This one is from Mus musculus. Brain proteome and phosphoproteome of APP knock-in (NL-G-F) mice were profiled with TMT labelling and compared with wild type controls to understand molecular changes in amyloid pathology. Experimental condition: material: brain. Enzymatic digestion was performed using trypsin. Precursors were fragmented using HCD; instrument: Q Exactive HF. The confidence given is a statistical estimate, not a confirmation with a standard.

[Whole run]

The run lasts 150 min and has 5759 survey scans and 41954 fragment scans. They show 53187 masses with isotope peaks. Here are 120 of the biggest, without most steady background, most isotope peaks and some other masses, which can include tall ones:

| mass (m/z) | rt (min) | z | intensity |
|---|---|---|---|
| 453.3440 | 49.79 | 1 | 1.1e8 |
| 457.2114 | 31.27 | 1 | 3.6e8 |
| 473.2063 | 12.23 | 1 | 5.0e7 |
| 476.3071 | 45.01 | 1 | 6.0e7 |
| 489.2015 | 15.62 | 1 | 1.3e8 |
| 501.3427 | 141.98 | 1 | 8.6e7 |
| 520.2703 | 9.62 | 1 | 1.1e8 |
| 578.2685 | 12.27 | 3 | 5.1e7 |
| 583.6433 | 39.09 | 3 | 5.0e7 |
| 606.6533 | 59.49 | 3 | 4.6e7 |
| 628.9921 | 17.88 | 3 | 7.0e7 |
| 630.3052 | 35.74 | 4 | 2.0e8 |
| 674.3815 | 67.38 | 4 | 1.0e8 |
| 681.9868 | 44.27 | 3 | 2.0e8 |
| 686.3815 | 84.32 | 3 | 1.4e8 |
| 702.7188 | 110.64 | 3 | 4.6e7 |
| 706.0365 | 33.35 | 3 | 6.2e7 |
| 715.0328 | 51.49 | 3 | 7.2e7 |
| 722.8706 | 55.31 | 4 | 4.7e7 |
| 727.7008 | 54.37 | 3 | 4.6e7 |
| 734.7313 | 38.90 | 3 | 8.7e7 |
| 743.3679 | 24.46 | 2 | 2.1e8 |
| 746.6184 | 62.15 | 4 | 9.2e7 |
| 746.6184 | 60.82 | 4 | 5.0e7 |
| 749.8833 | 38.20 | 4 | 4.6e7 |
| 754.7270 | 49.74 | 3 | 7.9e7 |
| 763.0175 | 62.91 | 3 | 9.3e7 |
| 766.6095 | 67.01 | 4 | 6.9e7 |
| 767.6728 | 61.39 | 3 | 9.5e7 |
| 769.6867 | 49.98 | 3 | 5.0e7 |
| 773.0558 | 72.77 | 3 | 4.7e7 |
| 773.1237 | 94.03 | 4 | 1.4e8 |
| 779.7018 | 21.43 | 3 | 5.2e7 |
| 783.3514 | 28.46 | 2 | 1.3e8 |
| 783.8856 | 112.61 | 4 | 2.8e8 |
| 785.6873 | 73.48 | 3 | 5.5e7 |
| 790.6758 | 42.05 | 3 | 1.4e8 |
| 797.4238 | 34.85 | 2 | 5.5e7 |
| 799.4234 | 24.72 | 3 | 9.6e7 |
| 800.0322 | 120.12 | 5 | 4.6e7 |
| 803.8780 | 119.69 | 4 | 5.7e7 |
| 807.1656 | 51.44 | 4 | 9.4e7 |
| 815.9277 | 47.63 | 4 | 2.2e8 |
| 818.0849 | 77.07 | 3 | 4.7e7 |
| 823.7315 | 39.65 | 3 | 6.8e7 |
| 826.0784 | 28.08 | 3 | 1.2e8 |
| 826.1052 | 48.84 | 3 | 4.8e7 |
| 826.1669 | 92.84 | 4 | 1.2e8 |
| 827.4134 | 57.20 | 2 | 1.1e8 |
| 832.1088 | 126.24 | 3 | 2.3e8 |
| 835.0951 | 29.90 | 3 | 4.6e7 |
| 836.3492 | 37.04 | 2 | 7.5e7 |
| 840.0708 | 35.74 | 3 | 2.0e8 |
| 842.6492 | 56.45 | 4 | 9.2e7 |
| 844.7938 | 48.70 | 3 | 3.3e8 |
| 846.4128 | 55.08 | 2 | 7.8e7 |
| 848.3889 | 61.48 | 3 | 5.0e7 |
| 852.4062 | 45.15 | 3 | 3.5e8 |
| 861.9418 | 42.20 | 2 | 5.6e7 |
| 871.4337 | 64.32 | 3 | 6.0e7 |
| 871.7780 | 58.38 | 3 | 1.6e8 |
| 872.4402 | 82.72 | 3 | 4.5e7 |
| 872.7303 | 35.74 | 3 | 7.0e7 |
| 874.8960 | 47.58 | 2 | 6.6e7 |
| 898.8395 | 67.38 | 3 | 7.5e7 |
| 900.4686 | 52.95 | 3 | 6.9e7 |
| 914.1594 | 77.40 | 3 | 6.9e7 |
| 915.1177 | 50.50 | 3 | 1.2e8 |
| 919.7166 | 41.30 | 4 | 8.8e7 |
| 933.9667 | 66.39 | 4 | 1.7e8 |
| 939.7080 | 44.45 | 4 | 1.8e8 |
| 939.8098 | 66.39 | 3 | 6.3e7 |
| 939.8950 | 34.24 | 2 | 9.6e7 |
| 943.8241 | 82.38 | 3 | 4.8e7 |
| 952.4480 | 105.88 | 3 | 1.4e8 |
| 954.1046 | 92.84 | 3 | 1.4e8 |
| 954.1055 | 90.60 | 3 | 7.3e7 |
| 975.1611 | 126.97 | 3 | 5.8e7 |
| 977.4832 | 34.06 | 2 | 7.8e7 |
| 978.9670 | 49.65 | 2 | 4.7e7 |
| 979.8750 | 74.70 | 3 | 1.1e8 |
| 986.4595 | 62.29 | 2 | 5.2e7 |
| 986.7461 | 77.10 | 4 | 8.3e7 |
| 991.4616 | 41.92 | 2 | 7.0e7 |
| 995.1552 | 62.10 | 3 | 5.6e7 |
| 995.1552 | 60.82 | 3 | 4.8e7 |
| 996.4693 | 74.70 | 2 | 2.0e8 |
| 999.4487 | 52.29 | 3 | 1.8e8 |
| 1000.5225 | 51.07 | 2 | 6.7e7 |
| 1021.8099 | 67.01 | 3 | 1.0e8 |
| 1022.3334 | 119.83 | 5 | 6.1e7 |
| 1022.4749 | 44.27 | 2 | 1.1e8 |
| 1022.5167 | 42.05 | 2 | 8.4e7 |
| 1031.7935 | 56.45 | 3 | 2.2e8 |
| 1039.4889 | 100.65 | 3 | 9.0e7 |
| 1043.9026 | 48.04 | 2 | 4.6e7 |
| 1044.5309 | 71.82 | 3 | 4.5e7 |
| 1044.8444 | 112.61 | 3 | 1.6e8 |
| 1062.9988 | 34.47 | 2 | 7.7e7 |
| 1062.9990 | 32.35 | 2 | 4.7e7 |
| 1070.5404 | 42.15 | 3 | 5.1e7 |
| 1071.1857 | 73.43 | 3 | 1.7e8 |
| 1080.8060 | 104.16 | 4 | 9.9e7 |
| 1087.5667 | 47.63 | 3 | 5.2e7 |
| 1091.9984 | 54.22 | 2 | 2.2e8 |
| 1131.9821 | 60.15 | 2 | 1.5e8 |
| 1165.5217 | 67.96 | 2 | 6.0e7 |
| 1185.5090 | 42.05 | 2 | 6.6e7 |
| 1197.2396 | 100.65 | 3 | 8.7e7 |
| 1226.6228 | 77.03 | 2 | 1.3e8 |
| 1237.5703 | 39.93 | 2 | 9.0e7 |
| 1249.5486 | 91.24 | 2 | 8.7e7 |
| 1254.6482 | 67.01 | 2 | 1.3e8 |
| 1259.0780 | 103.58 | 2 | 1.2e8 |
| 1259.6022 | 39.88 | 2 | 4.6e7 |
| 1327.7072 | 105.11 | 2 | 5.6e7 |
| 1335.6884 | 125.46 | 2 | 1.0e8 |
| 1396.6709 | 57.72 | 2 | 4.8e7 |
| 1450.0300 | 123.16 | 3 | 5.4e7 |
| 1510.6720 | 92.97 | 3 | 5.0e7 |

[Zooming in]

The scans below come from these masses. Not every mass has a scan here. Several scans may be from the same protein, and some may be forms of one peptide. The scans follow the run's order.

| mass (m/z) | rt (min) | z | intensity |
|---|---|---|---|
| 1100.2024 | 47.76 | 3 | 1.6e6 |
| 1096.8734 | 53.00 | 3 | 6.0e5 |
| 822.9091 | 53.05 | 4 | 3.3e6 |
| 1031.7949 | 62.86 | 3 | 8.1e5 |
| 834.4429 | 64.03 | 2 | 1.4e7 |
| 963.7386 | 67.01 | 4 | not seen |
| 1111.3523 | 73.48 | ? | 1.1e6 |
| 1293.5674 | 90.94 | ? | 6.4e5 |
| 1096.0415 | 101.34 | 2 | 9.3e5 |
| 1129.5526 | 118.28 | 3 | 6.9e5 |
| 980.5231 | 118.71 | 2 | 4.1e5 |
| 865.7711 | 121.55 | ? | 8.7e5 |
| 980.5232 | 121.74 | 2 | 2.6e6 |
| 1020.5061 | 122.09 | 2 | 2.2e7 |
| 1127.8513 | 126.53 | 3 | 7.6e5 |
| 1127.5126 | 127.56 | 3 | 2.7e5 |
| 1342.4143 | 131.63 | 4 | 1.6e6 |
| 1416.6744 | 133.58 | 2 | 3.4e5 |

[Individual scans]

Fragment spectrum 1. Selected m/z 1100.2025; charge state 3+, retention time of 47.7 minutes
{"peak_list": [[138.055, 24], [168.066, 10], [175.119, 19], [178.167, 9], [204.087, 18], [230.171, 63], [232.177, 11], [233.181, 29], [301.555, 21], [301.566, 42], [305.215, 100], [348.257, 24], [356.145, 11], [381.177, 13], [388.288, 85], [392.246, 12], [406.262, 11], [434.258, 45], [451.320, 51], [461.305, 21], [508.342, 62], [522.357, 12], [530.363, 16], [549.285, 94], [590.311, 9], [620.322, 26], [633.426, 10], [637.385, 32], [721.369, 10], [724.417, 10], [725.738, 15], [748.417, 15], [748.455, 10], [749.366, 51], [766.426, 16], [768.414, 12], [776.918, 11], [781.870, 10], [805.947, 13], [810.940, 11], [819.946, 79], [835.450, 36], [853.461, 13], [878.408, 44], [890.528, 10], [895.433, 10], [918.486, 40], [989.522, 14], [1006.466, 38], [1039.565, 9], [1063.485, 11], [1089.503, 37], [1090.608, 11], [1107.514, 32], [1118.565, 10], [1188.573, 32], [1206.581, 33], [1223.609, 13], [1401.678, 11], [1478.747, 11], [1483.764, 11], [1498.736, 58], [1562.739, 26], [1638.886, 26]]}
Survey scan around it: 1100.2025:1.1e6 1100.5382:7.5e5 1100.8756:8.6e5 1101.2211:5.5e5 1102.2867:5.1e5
Best candidate: [+304.2071]-EDAEEQTVK[+304.2071]PGPEEAM[+15.9949]S[+79.9663]EEGK[+304.2071]
ID confidence: near certain, 98%
Other candidates: none close
Protein: Microtubule-associated protein 1A (Map1a, Q9QYR6)
Ion assignments:
451.320: y1+
508.342: y2+
637.385: y3+
766.426: y4+
434.258: b1+
549.285: b2+
620.322: b3+
749.366: b4+
878.408: b5+
1006.466: b6+
1107.514: b7+
1206.581: b8+
1638.886: b9+
819.946: b9++
748.417: y4-H2O+
835.450: y5-H3PO4+
1562.739: y12-H3PO4+
781.870: y12-H3PO4++
1089.503: b7-H2O+
1188.573: b8-H2O+
810.940: b9-H2O++
406.262: a1+
721.369: a4+
356.145: internal PEE
381.177: internal PGPE
530.363: internal K[+304.2071]P
633.426: internal TVK[+304.2071]
305.215: whole tag

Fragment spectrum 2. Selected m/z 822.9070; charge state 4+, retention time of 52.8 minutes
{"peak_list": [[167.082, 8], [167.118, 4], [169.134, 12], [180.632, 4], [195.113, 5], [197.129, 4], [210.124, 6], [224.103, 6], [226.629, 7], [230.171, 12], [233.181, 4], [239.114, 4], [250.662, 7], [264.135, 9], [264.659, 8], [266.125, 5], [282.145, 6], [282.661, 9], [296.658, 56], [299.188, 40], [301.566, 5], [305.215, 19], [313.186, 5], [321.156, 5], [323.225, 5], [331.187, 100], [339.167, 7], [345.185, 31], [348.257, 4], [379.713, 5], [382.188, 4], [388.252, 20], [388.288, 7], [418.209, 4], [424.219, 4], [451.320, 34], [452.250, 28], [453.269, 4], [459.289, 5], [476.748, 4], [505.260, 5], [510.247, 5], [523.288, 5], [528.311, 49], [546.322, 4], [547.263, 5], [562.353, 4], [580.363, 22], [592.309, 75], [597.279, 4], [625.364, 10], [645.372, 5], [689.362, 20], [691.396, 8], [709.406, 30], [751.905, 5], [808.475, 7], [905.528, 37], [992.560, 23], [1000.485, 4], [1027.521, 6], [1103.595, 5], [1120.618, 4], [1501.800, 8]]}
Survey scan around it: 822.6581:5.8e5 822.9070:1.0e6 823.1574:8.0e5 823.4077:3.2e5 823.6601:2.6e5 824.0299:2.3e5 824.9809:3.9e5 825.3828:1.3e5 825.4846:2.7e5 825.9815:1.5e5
Best candidate: [+304.2071]-M[+15.9949]AS[+79.9663]PPPSGPPSAAHTPFHQSPVEEK[+304.2071] isolated at M+1
ID confidence: near certain, 99%
Other candidates: none close
Protein: Microtubule-associated protein 1A (Map1a, Q9QYR6)
Ion assignments:
451.320: y1+
580.363: y2+
709.406: y3+
808.475: y4+
905.528: y5+
453.269: y5++
992.560: y6+
1120.618: y7+
1501.800: y10+
689.362: y16+++
452.250: b1+
523.288: b2+
562.353: y2-H2O+
691.396: y3-H2O+
1103.595: y7-NH3+
459.289: b2-CH4SO+
592.309: b3-H3PO4+
1027.521: b8-H3PO4+
264.135: internal PPS-H2O
282.145: internal PPS
339.167: internal PPSG
382.188: internal PFH
424.219: internal PPSAA
510.247: internal PFHQ
597.279: internal PFHQS
305.215: whole tag

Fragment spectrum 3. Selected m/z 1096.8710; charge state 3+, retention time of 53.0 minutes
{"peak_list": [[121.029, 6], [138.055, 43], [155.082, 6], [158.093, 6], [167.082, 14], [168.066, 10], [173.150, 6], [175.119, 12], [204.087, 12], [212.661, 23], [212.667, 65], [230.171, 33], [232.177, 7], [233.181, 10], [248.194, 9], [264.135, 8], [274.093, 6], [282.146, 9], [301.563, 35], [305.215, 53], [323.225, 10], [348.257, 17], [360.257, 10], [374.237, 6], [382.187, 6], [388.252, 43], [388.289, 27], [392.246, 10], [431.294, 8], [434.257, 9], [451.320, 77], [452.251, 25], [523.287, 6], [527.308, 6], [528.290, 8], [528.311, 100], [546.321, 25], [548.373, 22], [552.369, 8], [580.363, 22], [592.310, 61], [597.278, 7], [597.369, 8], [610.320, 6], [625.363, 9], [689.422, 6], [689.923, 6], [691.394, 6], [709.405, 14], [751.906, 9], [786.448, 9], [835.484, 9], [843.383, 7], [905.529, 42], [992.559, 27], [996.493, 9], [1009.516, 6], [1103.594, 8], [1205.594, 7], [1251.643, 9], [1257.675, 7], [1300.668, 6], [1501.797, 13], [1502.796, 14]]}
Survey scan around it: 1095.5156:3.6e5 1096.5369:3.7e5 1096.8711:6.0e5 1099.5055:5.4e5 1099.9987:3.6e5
Best candidate: [+304.2071]-M[+15.9949]AS[+79.9663]PPPSGPPSAAHTPFHQSPVEEK[+304.2071] isolated at M+1
ID confidence: likely, 65%
Other candidates: [+304.2071]-M[+15.9949]ASPPPS[+79.9663]GPPSAAHTPFHQSPVEEK[+304.2071] isolated at M+1 - long shot, 15%
Protein: Microtubule-associated protein 1A (Map1a, Q9QYR6), if the peptide is right
Ion assignments (first sequence):
451.320: y1+
580.363: y2+
709.405: y3+
905.529: y5+
992.559: y6+
1257.675: y8+
1501.797: y10+
452.251: b1+
523.287: b2+
843.383: b14++
691.394: y3-H2O+
1103.594: y7-NH3+
592.310: b3-H3PO4+
264.135: internal PPS-H2O
282.146: internal PPS
382.187: internal PFH
597.278: internal PFHQS
305.215: whole tag
1502.796: y10+ isotope

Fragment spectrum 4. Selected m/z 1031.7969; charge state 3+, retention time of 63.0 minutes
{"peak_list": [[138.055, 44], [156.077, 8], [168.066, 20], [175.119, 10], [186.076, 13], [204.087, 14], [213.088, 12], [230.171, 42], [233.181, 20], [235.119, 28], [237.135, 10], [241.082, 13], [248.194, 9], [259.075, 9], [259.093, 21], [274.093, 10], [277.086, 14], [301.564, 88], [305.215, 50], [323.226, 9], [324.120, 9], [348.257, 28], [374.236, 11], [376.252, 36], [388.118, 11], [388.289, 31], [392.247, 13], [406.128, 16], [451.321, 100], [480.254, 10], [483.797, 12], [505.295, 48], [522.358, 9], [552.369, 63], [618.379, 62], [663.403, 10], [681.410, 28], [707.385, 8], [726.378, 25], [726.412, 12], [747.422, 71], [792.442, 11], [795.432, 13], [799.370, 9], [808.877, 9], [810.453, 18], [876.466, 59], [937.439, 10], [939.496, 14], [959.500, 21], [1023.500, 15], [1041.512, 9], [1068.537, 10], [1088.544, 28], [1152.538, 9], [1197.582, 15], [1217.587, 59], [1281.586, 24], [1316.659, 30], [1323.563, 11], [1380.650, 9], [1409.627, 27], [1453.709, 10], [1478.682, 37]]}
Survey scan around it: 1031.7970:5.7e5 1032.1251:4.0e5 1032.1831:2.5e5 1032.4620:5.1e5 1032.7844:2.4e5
Best candidate: [+304.2071]-AELEEM[+15.9949]EEVHPS[+79.9663]DEEEEETK[+304.2071]
ID confidence: near certain, 99%
Other candidates: none close
Protein: Microtubule-associated protein 1A (Map1a, Q9QYR6)
Ion assignments:
451.321: y1+
552.369: y2+
681.410: y3+
810.453: y4+
939.496: y5+
1068.537: y6+
1197.582: y7+
376.252: b1+
505.295: b2+
618.379: b3+
747.422: b4+
876.466: b5+
1023.500: b6+
1152.538: b7+
1281.586: b8+
1380.650: b9+
663.403: y3-H2O+
792.442: y4-H2O+
1478.682: y10-H3PO4+
959.500: b6-CH4SO+
1088.544: b7-CH4SO+
1217.587: b8-CH4SO+
1316.659: b9-CH4SO+
1453.709: b10-CH4SO+
348.257: a1+
235.119: internal HP
237.135: internal VH
241.082: internal EE-H2O
259.075: internal EM[+15.9949]-H2O
259.093: internal EE
277.086: internal EM[+15.9949]
388.118: internal EEM[+15.9949]-H2O
406.128: internal EEM[+15.9949]
305.215: whole tag

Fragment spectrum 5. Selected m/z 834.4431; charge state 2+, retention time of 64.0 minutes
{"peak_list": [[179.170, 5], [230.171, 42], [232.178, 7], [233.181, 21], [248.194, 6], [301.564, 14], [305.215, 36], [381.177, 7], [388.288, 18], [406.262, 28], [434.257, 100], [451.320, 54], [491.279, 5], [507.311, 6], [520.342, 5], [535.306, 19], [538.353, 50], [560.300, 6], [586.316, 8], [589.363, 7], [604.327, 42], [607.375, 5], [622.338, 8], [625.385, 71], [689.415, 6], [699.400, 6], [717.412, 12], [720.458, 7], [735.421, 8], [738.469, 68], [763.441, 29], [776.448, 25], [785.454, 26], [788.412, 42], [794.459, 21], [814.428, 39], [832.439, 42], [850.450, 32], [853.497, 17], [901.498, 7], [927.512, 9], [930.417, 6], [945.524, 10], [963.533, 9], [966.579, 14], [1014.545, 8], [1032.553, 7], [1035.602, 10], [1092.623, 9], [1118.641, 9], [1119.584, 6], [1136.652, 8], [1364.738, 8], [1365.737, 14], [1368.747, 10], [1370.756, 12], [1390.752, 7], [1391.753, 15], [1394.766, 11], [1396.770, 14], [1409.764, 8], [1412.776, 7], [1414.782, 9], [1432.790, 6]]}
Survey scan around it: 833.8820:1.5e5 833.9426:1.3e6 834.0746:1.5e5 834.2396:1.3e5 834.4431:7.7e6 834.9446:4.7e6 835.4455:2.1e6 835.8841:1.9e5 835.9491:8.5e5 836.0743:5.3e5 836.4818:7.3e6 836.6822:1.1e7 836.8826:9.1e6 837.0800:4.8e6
Best candidate: [+304.2071]-ETS[+79.9663]LDISSK[+304.2071]
ID confidence: near certain, 99%
Other candidates: none close
Protein: Microtubule-associated protein 1A (Map1a, Q9QYR6)
Ion assignments:
451.320: y1+
538.353: y2+
625.385: y3+
738.469: y4+
853.497: y5+
966.579: y6+
434.257: b1+
535.306: b2+
930.417: b5+
520.342: y2-H2O+
607.375: y3-H2O+
720.458: y4-H2O+
1035.602: y7-H3PO4+
1136.652: y8-H3PO4+
604.327: b3-H3PO4+
717.412: b4-H3PO4+
832.439: b5-H3PO4+
945.524: b6-H3PO4+
1032.553: b7-H3PO4+
1119.584: b8-H3PO4+
406.262: a1+
507.311: a2+
785.454: precursor-H3PO4++
305.215: whole tag

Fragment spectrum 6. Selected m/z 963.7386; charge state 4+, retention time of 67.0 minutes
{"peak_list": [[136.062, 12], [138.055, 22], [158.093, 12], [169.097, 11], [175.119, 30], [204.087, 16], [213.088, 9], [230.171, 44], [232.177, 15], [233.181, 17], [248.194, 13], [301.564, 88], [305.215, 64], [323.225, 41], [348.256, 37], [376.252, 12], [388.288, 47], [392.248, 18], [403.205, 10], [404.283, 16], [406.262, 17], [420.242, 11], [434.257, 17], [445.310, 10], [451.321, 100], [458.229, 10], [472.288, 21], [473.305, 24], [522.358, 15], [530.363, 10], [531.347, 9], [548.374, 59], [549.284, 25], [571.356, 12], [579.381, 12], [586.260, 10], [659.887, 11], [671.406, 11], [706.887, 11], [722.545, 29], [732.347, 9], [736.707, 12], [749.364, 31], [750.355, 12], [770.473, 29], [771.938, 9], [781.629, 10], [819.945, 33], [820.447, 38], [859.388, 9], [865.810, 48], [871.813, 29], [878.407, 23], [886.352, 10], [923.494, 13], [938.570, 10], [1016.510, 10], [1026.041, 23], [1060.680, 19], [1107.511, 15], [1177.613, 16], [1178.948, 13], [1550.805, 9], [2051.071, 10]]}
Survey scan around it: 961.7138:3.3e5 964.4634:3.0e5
Best candidate: [+304.2071]-EDAEEQTVK[+304.2071]PGPEEAM[+15.9949]S[+79.9663]EEGK[+304.2071]VPLSR isolated at M+1
ID confidence: very likely, 90%
Other candidates: none close
Protein: Microtubule-associated protein 1A (Map1a, Q9QYR6)
Ion assignments:
175.119: y1+
472.288: y4+
571.356: y5+
1060.680: y7+
659.887: y9++
434.257: b1+
549.284: b2+
749.364: b4+
878.407: b5+
1107.511: b7+
819.945: b9++
158.093: y1-NH3+
406.262: a1+
305.215: whole tag
820.447: b9++ isotope

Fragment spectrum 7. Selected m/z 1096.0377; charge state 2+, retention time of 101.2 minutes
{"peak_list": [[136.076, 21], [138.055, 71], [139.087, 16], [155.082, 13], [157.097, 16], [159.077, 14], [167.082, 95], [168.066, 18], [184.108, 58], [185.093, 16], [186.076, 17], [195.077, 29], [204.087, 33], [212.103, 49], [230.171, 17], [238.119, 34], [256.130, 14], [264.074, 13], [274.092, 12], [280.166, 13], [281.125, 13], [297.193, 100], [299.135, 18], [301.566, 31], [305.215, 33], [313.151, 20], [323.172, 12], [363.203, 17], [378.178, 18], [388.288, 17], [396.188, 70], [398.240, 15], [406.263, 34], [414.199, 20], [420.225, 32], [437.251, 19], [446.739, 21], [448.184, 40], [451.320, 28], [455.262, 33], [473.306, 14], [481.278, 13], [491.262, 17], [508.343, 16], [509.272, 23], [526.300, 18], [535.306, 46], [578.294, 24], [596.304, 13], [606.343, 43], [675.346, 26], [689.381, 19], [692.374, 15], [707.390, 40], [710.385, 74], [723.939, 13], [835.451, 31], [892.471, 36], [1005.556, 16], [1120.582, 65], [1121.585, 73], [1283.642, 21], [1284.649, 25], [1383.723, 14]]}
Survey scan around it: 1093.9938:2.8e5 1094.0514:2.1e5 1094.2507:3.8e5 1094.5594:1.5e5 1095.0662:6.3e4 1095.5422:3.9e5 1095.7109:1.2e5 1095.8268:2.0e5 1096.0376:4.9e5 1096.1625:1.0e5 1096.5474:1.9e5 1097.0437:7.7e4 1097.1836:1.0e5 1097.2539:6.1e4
Best candidate: [+304.2071]-TEATQGLDYVPS[+79.9663]AGTISP
ID confidence: toss-up, 45%
Other candidates: [+304.2071]-TEATQGLDYVPSAGTIS[+79.9663]P - long shot, 25%; [+304.2071]-TEATQGLDYVPSAGT[+79.9663]ISP - long shot, 15%
Protein: Microtubule-associated protein 1A (Map1a, Q9QYR6)
Ion assignments (first sequence):
406.263: b1+
535.306: b2+
606.343: b3+
707.390: b4+
835.451: b5+
892.471: b6+
1005.556: b7+
1120.582: b8+
1283.642: b9+
185.093: y2-H2O+
689.381: b4-H2O+
414.199: internal QGLD
136.076: imm(Y)
305.215: whole tag
1121.585: b8+ isotope
1284.649: b9+ isotope

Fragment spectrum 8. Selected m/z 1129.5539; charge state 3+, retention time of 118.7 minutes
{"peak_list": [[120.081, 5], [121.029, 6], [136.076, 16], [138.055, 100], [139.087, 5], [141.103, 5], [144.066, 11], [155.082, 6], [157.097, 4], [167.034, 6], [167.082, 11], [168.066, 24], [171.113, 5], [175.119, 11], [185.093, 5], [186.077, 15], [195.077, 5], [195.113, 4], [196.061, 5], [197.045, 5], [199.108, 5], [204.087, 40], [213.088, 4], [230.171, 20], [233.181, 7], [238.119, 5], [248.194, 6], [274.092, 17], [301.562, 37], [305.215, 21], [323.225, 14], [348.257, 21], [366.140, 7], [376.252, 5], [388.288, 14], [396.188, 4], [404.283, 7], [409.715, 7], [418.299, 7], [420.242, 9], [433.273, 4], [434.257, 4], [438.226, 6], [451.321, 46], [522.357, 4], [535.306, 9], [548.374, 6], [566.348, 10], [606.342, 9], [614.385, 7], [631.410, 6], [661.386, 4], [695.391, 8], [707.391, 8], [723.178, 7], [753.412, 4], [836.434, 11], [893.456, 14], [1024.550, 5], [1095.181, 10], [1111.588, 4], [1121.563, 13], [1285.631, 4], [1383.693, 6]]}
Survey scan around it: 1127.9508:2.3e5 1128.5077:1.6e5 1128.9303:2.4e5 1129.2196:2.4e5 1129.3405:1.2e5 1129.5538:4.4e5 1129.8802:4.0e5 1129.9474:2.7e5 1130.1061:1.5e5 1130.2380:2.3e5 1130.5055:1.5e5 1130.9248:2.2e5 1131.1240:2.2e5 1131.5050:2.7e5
Best candidate: [+304.2071]-TEATQ[+0.9840]GLDY[+79.9663]VPSAGTISPTSSLEEDK[+304.2071] isolated at M+1
ID confidence: very likely, 85%
Other candidates: none close
Protein: Microtubule-associated protein 1A (Map1a, Q9QYR6)
Ion assignments:
451.321: y1+
566.348: y2+
695.391: y3+
1024.550: y6+
1111.588: y7+
535.306: b2+
606.342: b3+
707.391: b4+
836.434: b5+
893.456: b6+
1121.563: b8+
136.076: imm(Y)
305.215: whole tag

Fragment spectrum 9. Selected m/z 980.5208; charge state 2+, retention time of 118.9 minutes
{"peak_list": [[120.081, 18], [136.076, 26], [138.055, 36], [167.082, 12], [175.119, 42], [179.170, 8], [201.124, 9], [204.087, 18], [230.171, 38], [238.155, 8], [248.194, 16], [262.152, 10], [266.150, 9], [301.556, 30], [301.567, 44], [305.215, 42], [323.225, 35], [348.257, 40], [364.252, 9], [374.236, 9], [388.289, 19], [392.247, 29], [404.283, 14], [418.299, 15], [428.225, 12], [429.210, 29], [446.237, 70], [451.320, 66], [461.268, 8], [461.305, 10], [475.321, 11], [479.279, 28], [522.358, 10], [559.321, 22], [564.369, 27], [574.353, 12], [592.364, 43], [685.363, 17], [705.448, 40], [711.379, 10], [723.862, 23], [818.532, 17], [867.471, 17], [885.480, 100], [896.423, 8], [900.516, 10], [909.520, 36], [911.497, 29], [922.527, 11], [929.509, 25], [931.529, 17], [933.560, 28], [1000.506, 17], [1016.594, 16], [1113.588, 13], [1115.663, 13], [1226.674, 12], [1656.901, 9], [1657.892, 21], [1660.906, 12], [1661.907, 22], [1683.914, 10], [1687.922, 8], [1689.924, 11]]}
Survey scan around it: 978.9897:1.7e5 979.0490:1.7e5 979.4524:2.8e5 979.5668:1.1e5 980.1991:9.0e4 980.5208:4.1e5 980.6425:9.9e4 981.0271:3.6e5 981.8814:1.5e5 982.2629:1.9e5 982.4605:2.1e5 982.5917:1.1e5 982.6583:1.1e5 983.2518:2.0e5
Best candidate: [+304.2071]-SSLLLDT[+79.9663]VTSIPSSR
ID confidence: likely, 80%
Other candidates: [+304.2071]-SSLLLDTVTS[+79.9663]IPSSR - long shot, 15%; [+304.2071]-SSLLLDTVT[+79.9663]SIPSSR - long shot, 5%
Protein: Microtubule-associated protein 1A (Map1a, Q9QYR6)
Ion assignments (first sequence):
175.119: y1+
262.152: y2+
446.237: y4+
559.321: y5+
392.247: b1+
479.279: b2+
592.364: b3+
705.448: b4+
818.532: b5+
933.560: b6+
428.225: y4-H2O+
429.210: y4-NH3+
929.509: y9-H3PO4+
461.268: b2-H2O+
574.353: b3-H2O+
1016.594: b7-H3PO4+
1115.663: b8-H3PO4+
364.252: a1+
564.369: a3+
931.529: precursor-H3PO4++
305.215: whole tag

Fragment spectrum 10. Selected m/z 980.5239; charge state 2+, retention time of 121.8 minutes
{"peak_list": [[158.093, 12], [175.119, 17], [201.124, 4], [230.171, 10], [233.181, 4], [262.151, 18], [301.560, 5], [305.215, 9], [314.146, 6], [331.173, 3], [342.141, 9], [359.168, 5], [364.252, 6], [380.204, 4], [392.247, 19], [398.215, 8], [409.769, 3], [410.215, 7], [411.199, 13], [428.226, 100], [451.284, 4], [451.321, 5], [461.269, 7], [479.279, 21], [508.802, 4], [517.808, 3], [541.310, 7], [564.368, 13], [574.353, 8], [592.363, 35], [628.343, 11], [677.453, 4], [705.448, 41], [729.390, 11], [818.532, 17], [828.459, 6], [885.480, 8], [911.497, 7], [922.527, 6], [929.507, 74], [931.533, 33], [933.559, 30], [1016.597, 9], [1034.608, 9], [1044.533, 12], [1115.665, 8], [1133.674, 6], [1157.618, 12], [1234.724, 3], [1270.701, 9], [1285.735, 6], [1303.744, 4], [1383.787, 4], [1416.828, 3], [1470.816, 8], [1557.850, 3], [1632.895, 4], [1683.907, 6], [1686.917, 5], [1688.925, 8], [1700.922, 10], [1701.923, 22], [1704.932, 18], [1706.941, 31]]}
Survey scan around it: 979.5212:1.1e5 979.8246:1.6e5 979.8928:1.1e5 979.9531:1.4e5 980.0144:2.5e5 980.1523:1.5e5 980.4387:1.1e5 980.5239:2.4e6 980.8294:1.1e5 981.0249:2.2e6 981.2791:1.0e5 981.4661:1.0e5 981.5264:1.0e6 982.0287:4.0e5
Best candidate: [+304.2071]-SSLLLDTVTSIPS[+79.9663]SR
ID confidence: very likely, 95%
Other candidates: none close
Protein: Microtubule-associated protein 1A (Map1a, Q9QYR6)
Ion assignments:
175.119: y1+
262.151: y2+
392.247: b1+
479.279: b2+
592.363: b3+
705.448: b4+
818.532: b5+
933.559: b6+
1034.608: b7+
1133.674: b8+
1234.724: b9+
158.093: y1-NH3+
331.173: y3-H3PO4+
428.226: y4-H3PO4+
541.310: y5-H3PO4+
628.343: y6-H3PO4+
729.390: y7-H3PO4+
828.459: y8-H3PO4+
929.507: y9-H3PO4+
1044.533: y10-H3PO4+
1157.618: y11-H3PO4+
1270.701: y12-H3PO4+
1383.787: y13-H3PO4+
1470.816: y14-H3PO4+
461.269: b2-H2O+
574.353: b3-H2O+
1016.597: b7-H2O+
1115.665: b8-H2O+
1303.744: b10-H2O+
1416.828: b11-H2O+
364.252: a1+
451.284: a2+
564.368: a3+
677.453: a4+
931.533: precursor-H3PO4++
201.124: internal SL
305.215: whole tag

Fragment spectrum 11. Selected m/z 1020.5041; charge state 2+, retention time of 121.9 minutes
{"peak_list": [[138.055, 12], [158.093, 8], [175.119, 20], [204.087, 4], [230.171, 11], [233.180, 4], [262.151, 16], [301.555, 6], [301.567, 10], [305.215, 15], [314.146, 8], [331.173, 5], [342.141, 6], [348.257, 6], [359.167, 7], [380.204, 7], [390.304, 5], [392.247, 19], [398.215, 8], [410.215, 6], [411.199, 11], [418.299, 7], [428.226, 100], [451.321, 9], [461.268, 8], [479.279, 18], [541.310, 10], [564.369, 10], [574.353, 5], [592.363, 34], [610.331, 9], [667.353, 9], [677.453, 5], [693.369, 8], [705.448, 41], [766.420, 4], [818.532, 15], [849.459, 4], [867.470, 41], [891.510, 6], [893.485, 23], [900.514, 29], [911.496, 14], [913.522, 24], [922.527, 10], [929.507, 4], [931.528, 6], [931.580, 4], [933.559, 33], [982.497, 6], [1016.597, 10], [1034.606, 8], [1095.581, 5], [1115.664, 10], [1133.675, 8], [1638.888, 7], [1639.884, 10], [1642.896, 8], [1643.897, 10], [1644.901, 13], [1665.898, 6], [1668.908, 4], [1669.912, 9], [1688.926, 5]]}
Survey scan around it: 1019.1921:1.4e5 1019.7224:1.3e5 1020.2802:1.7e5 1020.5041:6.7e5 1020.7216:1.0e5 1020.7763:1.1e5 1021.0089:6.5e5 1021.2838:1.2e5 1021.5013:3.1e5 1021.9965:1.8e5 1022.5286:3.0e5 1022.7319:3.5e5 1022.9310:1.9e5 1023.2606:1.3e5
Compared with scan 10, the neutral mass is about 79.96 Da heavier. Recurring here: scan 10's b3+, b4+, b5+, b6+, b7+, b8+, y1+ and y2+.
Best candidate: [+304.2071]-SSLLLDTVTS[+79.9663]IPS[+79.9663]SR
ID confidence: likely, 75%
Other candidates: [+304.2071]-SSLLLDTVT[+79.9663]SIPS[+79.9663]SR - long shot, 20%
Protein: Microtubule-associated protein 1A (Map1a, Q9QYR6)
Ion assignments (first sequence):
175.119: y1+
262.151: y2+
392.247: b1+
479.279: b2+
592.363: b3+
705.448: b4+
818.532: b5+
933.559: b6+
1034.606: b7+
1133.675: b8+
158.093: y1-NH3+
331.173: y3-H3PO4+
428.226: y4-H3PO4+
541.310: y5-H3PO4+
461.268: b2-H2O+
574.353: b3-H2O+
1016.597: b7-H2O+
1115.664: b8-H2O+
564.369: a3+
677.453: a4+
305.215: whole tag

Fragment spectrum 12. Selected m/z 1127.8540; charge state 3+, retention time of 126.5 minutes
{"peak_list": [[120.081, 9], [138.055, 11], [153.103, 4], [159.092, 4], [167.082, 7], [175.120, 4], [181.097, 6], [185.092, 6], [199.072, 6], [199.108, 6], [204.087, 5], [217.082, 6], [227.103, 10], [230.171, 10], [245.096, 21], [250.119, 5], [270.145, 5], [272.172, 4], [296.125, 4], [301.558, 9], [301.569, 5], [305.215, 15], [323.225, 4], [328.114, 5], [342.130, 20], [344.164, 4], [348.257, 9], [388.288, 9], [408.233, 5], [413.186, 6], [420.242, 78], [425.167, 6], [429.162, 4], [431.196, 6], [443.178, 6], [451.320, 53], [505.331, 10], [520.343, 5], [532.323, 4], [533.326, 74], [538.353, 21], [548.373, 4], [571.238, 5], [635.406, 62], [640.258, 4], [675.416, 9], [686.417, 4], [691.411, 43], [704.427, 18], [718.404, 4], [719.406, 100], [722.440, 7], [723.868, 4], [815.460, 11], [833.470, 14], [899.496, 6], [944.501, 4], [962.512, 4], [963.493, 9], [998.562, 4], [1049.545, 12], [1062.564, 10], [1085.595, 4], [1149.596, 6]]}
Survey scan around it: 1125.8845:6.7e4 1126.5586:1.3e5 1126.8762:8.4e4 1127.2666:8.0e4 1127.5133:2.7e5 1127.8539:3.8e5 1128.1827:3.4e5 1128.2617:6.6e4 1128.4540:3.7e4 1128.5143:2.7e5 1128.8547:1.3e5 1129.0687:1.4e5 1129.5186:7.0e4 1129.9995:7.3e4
Best candidate: [+304.2071]-DLWPM[+15.9949]VSPEDTQSLS[+79.9663]FSEES[+79.9663]PSK[+304.2071] isolated at M+1
ID confidence: long shot, 25%
Other candidates: [+304.2071]-DLWPM[+15.9949]VSPEDTQS[+79.9663]LSFSEES[+79.9663]PSK[+304.2071] isolated at M+1 - long shot, 20%; [+304.2071]-DLWPM[+15.9949]VS[+79.9663]PEDTQSLSFSEES[+79.9663]PSK[+304.2071] isolated at M+1 - long shot, 20%; [+304.2071]-DLWPM[+15.9949]VSPEDT[+79.9663]QSLSFSEES[+79.9663]PSK[+304.2071] isolated at M+1 - long shot, 20%
Protein: Microtubule-associated protein 1A (Map1a, Q9QYR6), if the peptide is right
Ion assignments (first sequence):
451.320: y1+
538.353: y2+
635.406: y3+
420.242: b1+
533.326: b2+
719.406: b3+
963.493: b5+
1062.564: b6+
1149.596: b7+
520.343: y2-H2O+
704.427: y4-H3PO4+
833.470: y5-H3PO4+
962.512: y6-H3PO4+
1049.545: y7-H3PO4+
899.496: b5-CH4SO+
998.562: b6-CH4SO+
1085.595: b7-CH4SO+
505.331: a2+
691.411: a3+
167.082: internal SP-H2O
185.092: internal SP
199.072: internal DT-H2O
199.108: internal PE-CO
217.082: internal DT
227.103: internal PE
245.096: internal PM[+15.9949]
342.130: internal PED
344.164: internal PM[+15.9949]V
429.162: internal SPED
431.196: internal PM[+15.9949]VS
443.178: internal PEDT
571.238: internal PEDTQ
120.081: imm(F)
159.092: imm(W)
305.215: whole tag

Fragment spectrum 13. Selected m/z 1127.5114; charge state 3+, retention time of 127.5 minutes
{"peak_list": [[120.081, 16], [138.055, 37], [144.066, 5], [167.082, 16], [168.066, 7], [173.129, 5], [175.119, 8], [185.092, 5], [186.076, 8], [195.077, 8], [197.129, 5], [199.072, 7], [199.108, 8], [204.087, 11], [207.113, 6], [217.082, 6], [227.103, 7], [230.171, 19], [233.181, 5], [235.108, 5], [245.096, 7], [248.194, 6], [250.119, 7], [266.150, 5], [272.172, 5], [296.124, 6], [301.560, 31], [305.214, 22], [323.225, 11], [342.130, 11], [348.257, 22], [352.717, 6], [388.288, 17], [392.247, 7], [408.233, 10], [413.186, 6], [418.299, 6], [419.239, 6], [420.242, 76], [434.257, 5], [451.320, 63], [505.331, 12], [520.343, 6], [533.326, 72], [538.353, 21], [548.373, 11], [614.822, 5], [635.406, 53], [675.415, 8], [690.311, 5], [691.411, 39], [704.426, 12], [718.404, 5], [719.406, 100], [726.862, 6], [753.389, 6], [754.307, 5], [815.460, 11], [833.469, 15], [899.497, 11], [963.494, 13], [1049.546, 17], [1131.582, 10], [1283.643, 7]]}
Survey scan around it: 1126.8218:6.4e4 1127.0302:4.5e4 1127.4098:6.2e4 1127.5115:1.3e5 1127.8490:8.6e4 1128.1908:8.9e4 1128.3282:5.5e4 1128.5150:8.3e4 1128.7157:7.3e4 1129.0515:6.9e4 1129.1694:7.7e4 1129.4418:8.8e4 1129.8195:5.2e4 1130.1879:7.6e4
Best candidate: [+304.2071]-DLWPM[+15.9949]VS[+79.9663]PEDTQSLSFSEES[+79.9663]PSK[+304.2071]
ID confidence: near certain, 98%
Other candidates: none close
Protein: Microtubule-associated protein 1A (Map1a, Q9QYR6)
Ion assignments:
451.320: y1+
538.353: y2+
635.406: y3+
420.242: b1+
533.326: b2+
719.406: b3+
963.494: b5+
520.343: y2-H2O+
704.426: y4-H3PO4+
352.717: y4-H3PO4++
833.469: y5-H3PO4+
1049.546: y7-H3PO4+
1283.643: y9-H3PO4+
899.497: b5-CH4SO+
1131.582: b7-H3PO4+
392.247: a1+
505.331: a2+
691.411: a3+
167.082: internal PS-H2O
185.092: internal PS
199.072: internal DT-H2O
199.108: internal PE-CO
207.113: internal SF-CO
217.082: internal DT
227.103: internal PE
235.108: internal SF
245.096: internal PM[+15.9949]
342.130: internal PED
120.081: imm(F)
305.214: whole tag

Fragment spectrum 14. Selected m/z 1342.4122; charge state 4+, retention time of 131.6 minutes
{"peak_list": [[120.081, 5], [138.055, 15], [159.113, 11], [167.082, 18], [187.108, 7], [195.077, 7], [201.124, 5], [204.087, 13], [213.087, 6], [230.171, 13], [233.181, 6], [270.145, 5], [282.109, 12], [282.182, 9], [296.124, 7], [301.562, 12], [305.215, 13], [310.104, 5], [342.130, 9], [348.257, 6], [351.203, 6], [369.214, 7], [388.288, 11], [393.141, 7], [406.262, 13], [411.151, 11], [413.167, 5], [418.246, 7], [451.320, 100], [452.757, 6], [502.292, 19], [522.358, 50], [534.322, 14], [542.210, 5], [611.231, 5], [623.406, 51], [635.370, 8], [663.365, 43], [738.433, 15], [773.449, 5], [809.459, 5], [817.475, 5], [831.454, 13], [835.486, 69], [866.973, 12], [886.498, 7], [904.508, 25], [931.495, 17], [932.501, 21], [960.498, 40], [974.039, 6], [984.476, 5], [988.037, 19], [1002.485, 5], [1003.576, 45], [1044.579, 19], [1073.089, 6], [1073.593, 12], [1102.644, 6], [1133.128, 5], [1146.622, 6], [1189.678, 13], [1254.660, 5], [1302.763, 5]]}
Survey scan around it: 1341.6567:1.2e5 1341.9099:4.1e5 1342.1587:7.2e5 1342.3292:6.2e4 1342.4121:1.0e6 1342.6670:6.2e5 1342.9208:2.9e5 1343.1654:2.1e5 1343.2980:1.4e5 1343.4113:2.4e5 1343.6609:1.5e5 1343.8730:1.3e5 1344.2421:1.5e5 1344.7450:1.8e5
Best candidate: [+304.2071]-TQEPAEPQK[+304.2071]DELLGFTDQSFS[+79.9663]PEDAESLSVLSVVS[+79.9663]PDTAK[+304.2071] isolated at M+2
ID confidence: toss-up, 60%
Other candidates: [+304.2071]-TQEPAEPQK[+304.2071]DELLGFTDQSFSPEDAES[+79.9663]LSVLSVVS[+79.9663]PDTAK[+304.2071] isolated at M+2 - long shot, 10%; [+304.2071]-TQEPAEPQK[+304.2071]DELLGFTDQS[+79.9663]FSPEDAESLSVLSVVS[+79.9663]PDTAK[+304.2071] isolated at M+2 - long shot, 10%; [+304.2071]-TQEPAEPQK[+304.2071]DELLGFTDQSFSPEDAESLS[+79.9663]VLSVVS[+79.9663]PDTAK[+304.2071] isolated at M+2 - long shot, 10%
Protein: Microtubule-associated protein 1A (Map1a, Q9QYR6)
Ion assignments (first sequence):
451.320: y1+
522.358: y2+
623.406: y3+
738.433: y4+
835.486: y5+
418.246: y5++
1002.485: y6+
406.262: b1+
534.322: b2+
663.365: b3+
831.454: b5+
960.498: b6+
809.459: b9++
866.973: b10++
931.495: b11++
988.037: b12++
1044.579: b13++
1073.089: b14++
1146.622: b15++
1254.660: b17++
817.475: y5-H2O+
904.508: y6-H3PO4+
984.476: y6-H2O+
452.757: y6-H3PO4++
1003.576: y7-H3PO4+
502.292: y7-H3PO4++
1102.644: y8-H3PO4+
1189.678: y9-H3PO4+
1302.763: y10-H3PO4+
635.370: a3+
932.501: a6+
159.113: internal SV-CO
187.108: internal SV
201.124: internal SL
213.087: internal PD
342.130: internal PED
413.167: internal PEDA
542.210: internal PEDAE
773.449: internal PQK[+304.2071]D
120.081: imm(F)
305.215: whole tag
1073.593: b14++ isotope

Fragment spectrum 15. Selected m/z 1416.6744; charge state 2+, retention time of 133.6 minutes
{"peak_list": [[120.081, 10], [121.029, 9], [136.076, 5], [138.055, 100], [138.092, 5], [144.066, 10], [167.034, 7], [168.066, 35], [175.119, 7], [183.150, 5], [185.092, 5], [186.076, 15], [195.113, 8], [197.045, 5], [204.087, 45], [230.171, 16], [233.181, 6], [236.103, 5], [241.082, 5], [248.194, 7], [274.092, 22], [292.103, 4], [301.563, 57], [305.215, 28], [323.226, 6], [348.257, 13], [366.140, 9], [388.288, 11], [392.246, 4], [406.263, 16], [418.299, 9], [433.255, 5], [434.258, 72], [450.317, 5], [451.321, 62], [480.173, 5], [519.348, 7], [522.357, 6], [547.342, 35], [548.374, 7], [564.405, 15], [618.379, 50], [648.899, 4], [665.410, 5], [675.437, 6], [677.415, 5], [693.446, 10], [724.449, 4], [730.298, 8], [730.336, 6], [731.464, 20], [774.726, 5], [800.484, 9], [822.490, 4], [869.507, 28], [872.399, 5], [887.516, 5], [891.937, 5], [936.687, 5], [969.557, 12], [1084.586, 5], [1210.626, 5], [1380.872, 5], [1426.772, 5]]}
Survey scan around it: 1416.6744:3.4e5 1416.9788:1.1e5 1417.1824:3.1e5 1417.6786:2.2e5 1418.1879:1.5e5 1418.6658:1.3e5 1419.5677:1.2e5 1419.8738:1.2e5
Best candidate: [+304.2071]-ELALS[+79.9663]S[+79.9663]PEDLTQDFEELK[+304.2071]
ID confidence: likely, 80%
Other candidates: [+304.2071]-ELALSS[+79.9663]PEDLT[+79.9663]QDFEELK[+304.2071] - long shot, 10%; [+304.2071]-ELALS[+79.9663]SPEDLT[+79.9663]QDFEELK[+304.2071] - long shot, 5%
Protein: Microtubule-associated protein 1A (Map1a, Q9QYR6)
Ion assignments (first sequence):
451.321: y1+
564.405: y2+
693.446: y3+
822.490: y4+
969.557: y5+
1084.586: y6+
1426.772: y9+
434.258: b1+
547.342: b2+
618.379: b3+
731.464: b4+
675.437: y3-H2O+
800.484: b5-H3PO4+
406.263: a1+
519.348: a2+
120.081: imm(F)
305.215: whole tag

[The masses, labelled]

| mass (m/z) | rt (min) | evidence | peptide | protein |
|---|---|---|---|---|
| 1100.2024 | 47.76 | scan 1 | [+304.2071]-EDAEEQTVK[+304.2071]PGPEEAM[+15.9949]S[+79.9663]EEGK[+304.2071] | Map1a |
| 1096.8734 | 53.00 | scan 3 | [+304.2071]-M[+15.9949]AS[+79.9663]PPPSGPPSAAHTPFHQSPVEEK[+304.2071] isolated at M+1 (uncertain) | Map1a, if the peptide is right |
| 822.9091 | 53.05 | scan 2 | [+304.2071]-M[+15.9949]AS[+79.9663]PPPSGPPSAAHTPFHQSPVEEK[+304.2071] isolated at M+1 | Map1a |
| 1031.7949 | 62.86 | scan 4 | [+304.2071]-AELEEM[+15.9949]EEVHPS[+79.9663]DEEEEETK[+304.2071] | Map1a |
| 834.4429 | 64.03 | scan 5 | [+304.2071]-ETS[+79.9663]LDISSK[+304.2071] | Map1a |
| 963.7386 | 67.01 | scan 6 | [+304.2071]-EDAEEQTVK[+304.2071]PGPEEAM[+15.9949]S[+79.9663]EEGK[+304.2071]VPLSR isolated at M+1 | Map1a |
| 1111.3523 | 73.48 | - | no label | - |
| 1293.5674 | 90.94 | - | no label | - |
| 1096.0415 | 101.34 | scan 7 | [+304.2071]-TEATQGLDYVPS[+79.9663]AGTISP (site uncertain) | Map1a |
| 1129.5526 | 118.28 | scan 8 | [+304.2071]-TEATQ[+0.9840]GLDY[+79.9663]VPSAGTISPTSSLEEDK[+304.2071] isolated at M+1 | Map1a |
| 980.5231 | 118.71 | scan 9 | [+304.2071]-SSLLLDT[+79.9663]VTSIPSSR (site uncertain) | Map1a |
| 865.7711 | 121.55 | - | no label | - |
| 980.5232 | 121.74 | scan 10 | [+304.2071]-SSLLLDTVTSIPS[+79.9663]SR | Map1a |
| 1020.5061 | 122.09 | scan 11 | [+304.2071]-SSLLLDTVTS[+79.9663]IPS[+79.9663]SR (site uncertain) | Map1a |
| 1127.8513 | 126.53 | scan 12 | [+304.2071]-DLWPM[+15.9949]VSPEDTQSLS[+79.9663]FSEES[+79.9663]PSK[+304.2071] isolated at M+1 (only a guess) | Map1a, if the peptide is right |
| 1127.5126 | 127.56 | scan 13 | [+304.2071]-DLWPM[+15.9949]VS[+79.9663]PEDTQSLSFSEES[+79.9663]PSK[+304.2071] | Map1a |
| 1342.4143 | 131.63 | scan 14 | [+304.2071]-TQEPAEPQK[+304.2071]DELLGFTDQSFS[+79.9663]PEDAESLSVLSVVS[+79.9663]PDTAK[+304.2071] isolated at M+2 (site uncertain) | Map1a |
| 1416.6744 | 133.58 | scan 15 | [+304.2071]-ELALS[+79.9663]S[+79.9663]PEDLTQDFEELK[+304.2071] (site uncertain) | Map1a |

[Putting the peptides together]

- Scans 1, 2, 4, 5, 6, 7, 8, 9, 10, 11, 13, 14 and 15: 11 peptides of Microtubule-associated protein 1A (Map1a, Q9QYR6). These scans cover residues 522-539, 656-675, 864-904, 989-1013, 1036-1061, 1113-1152 and 1171-1202 of its 2776 residues. Scans 3 and 12 may belong here too.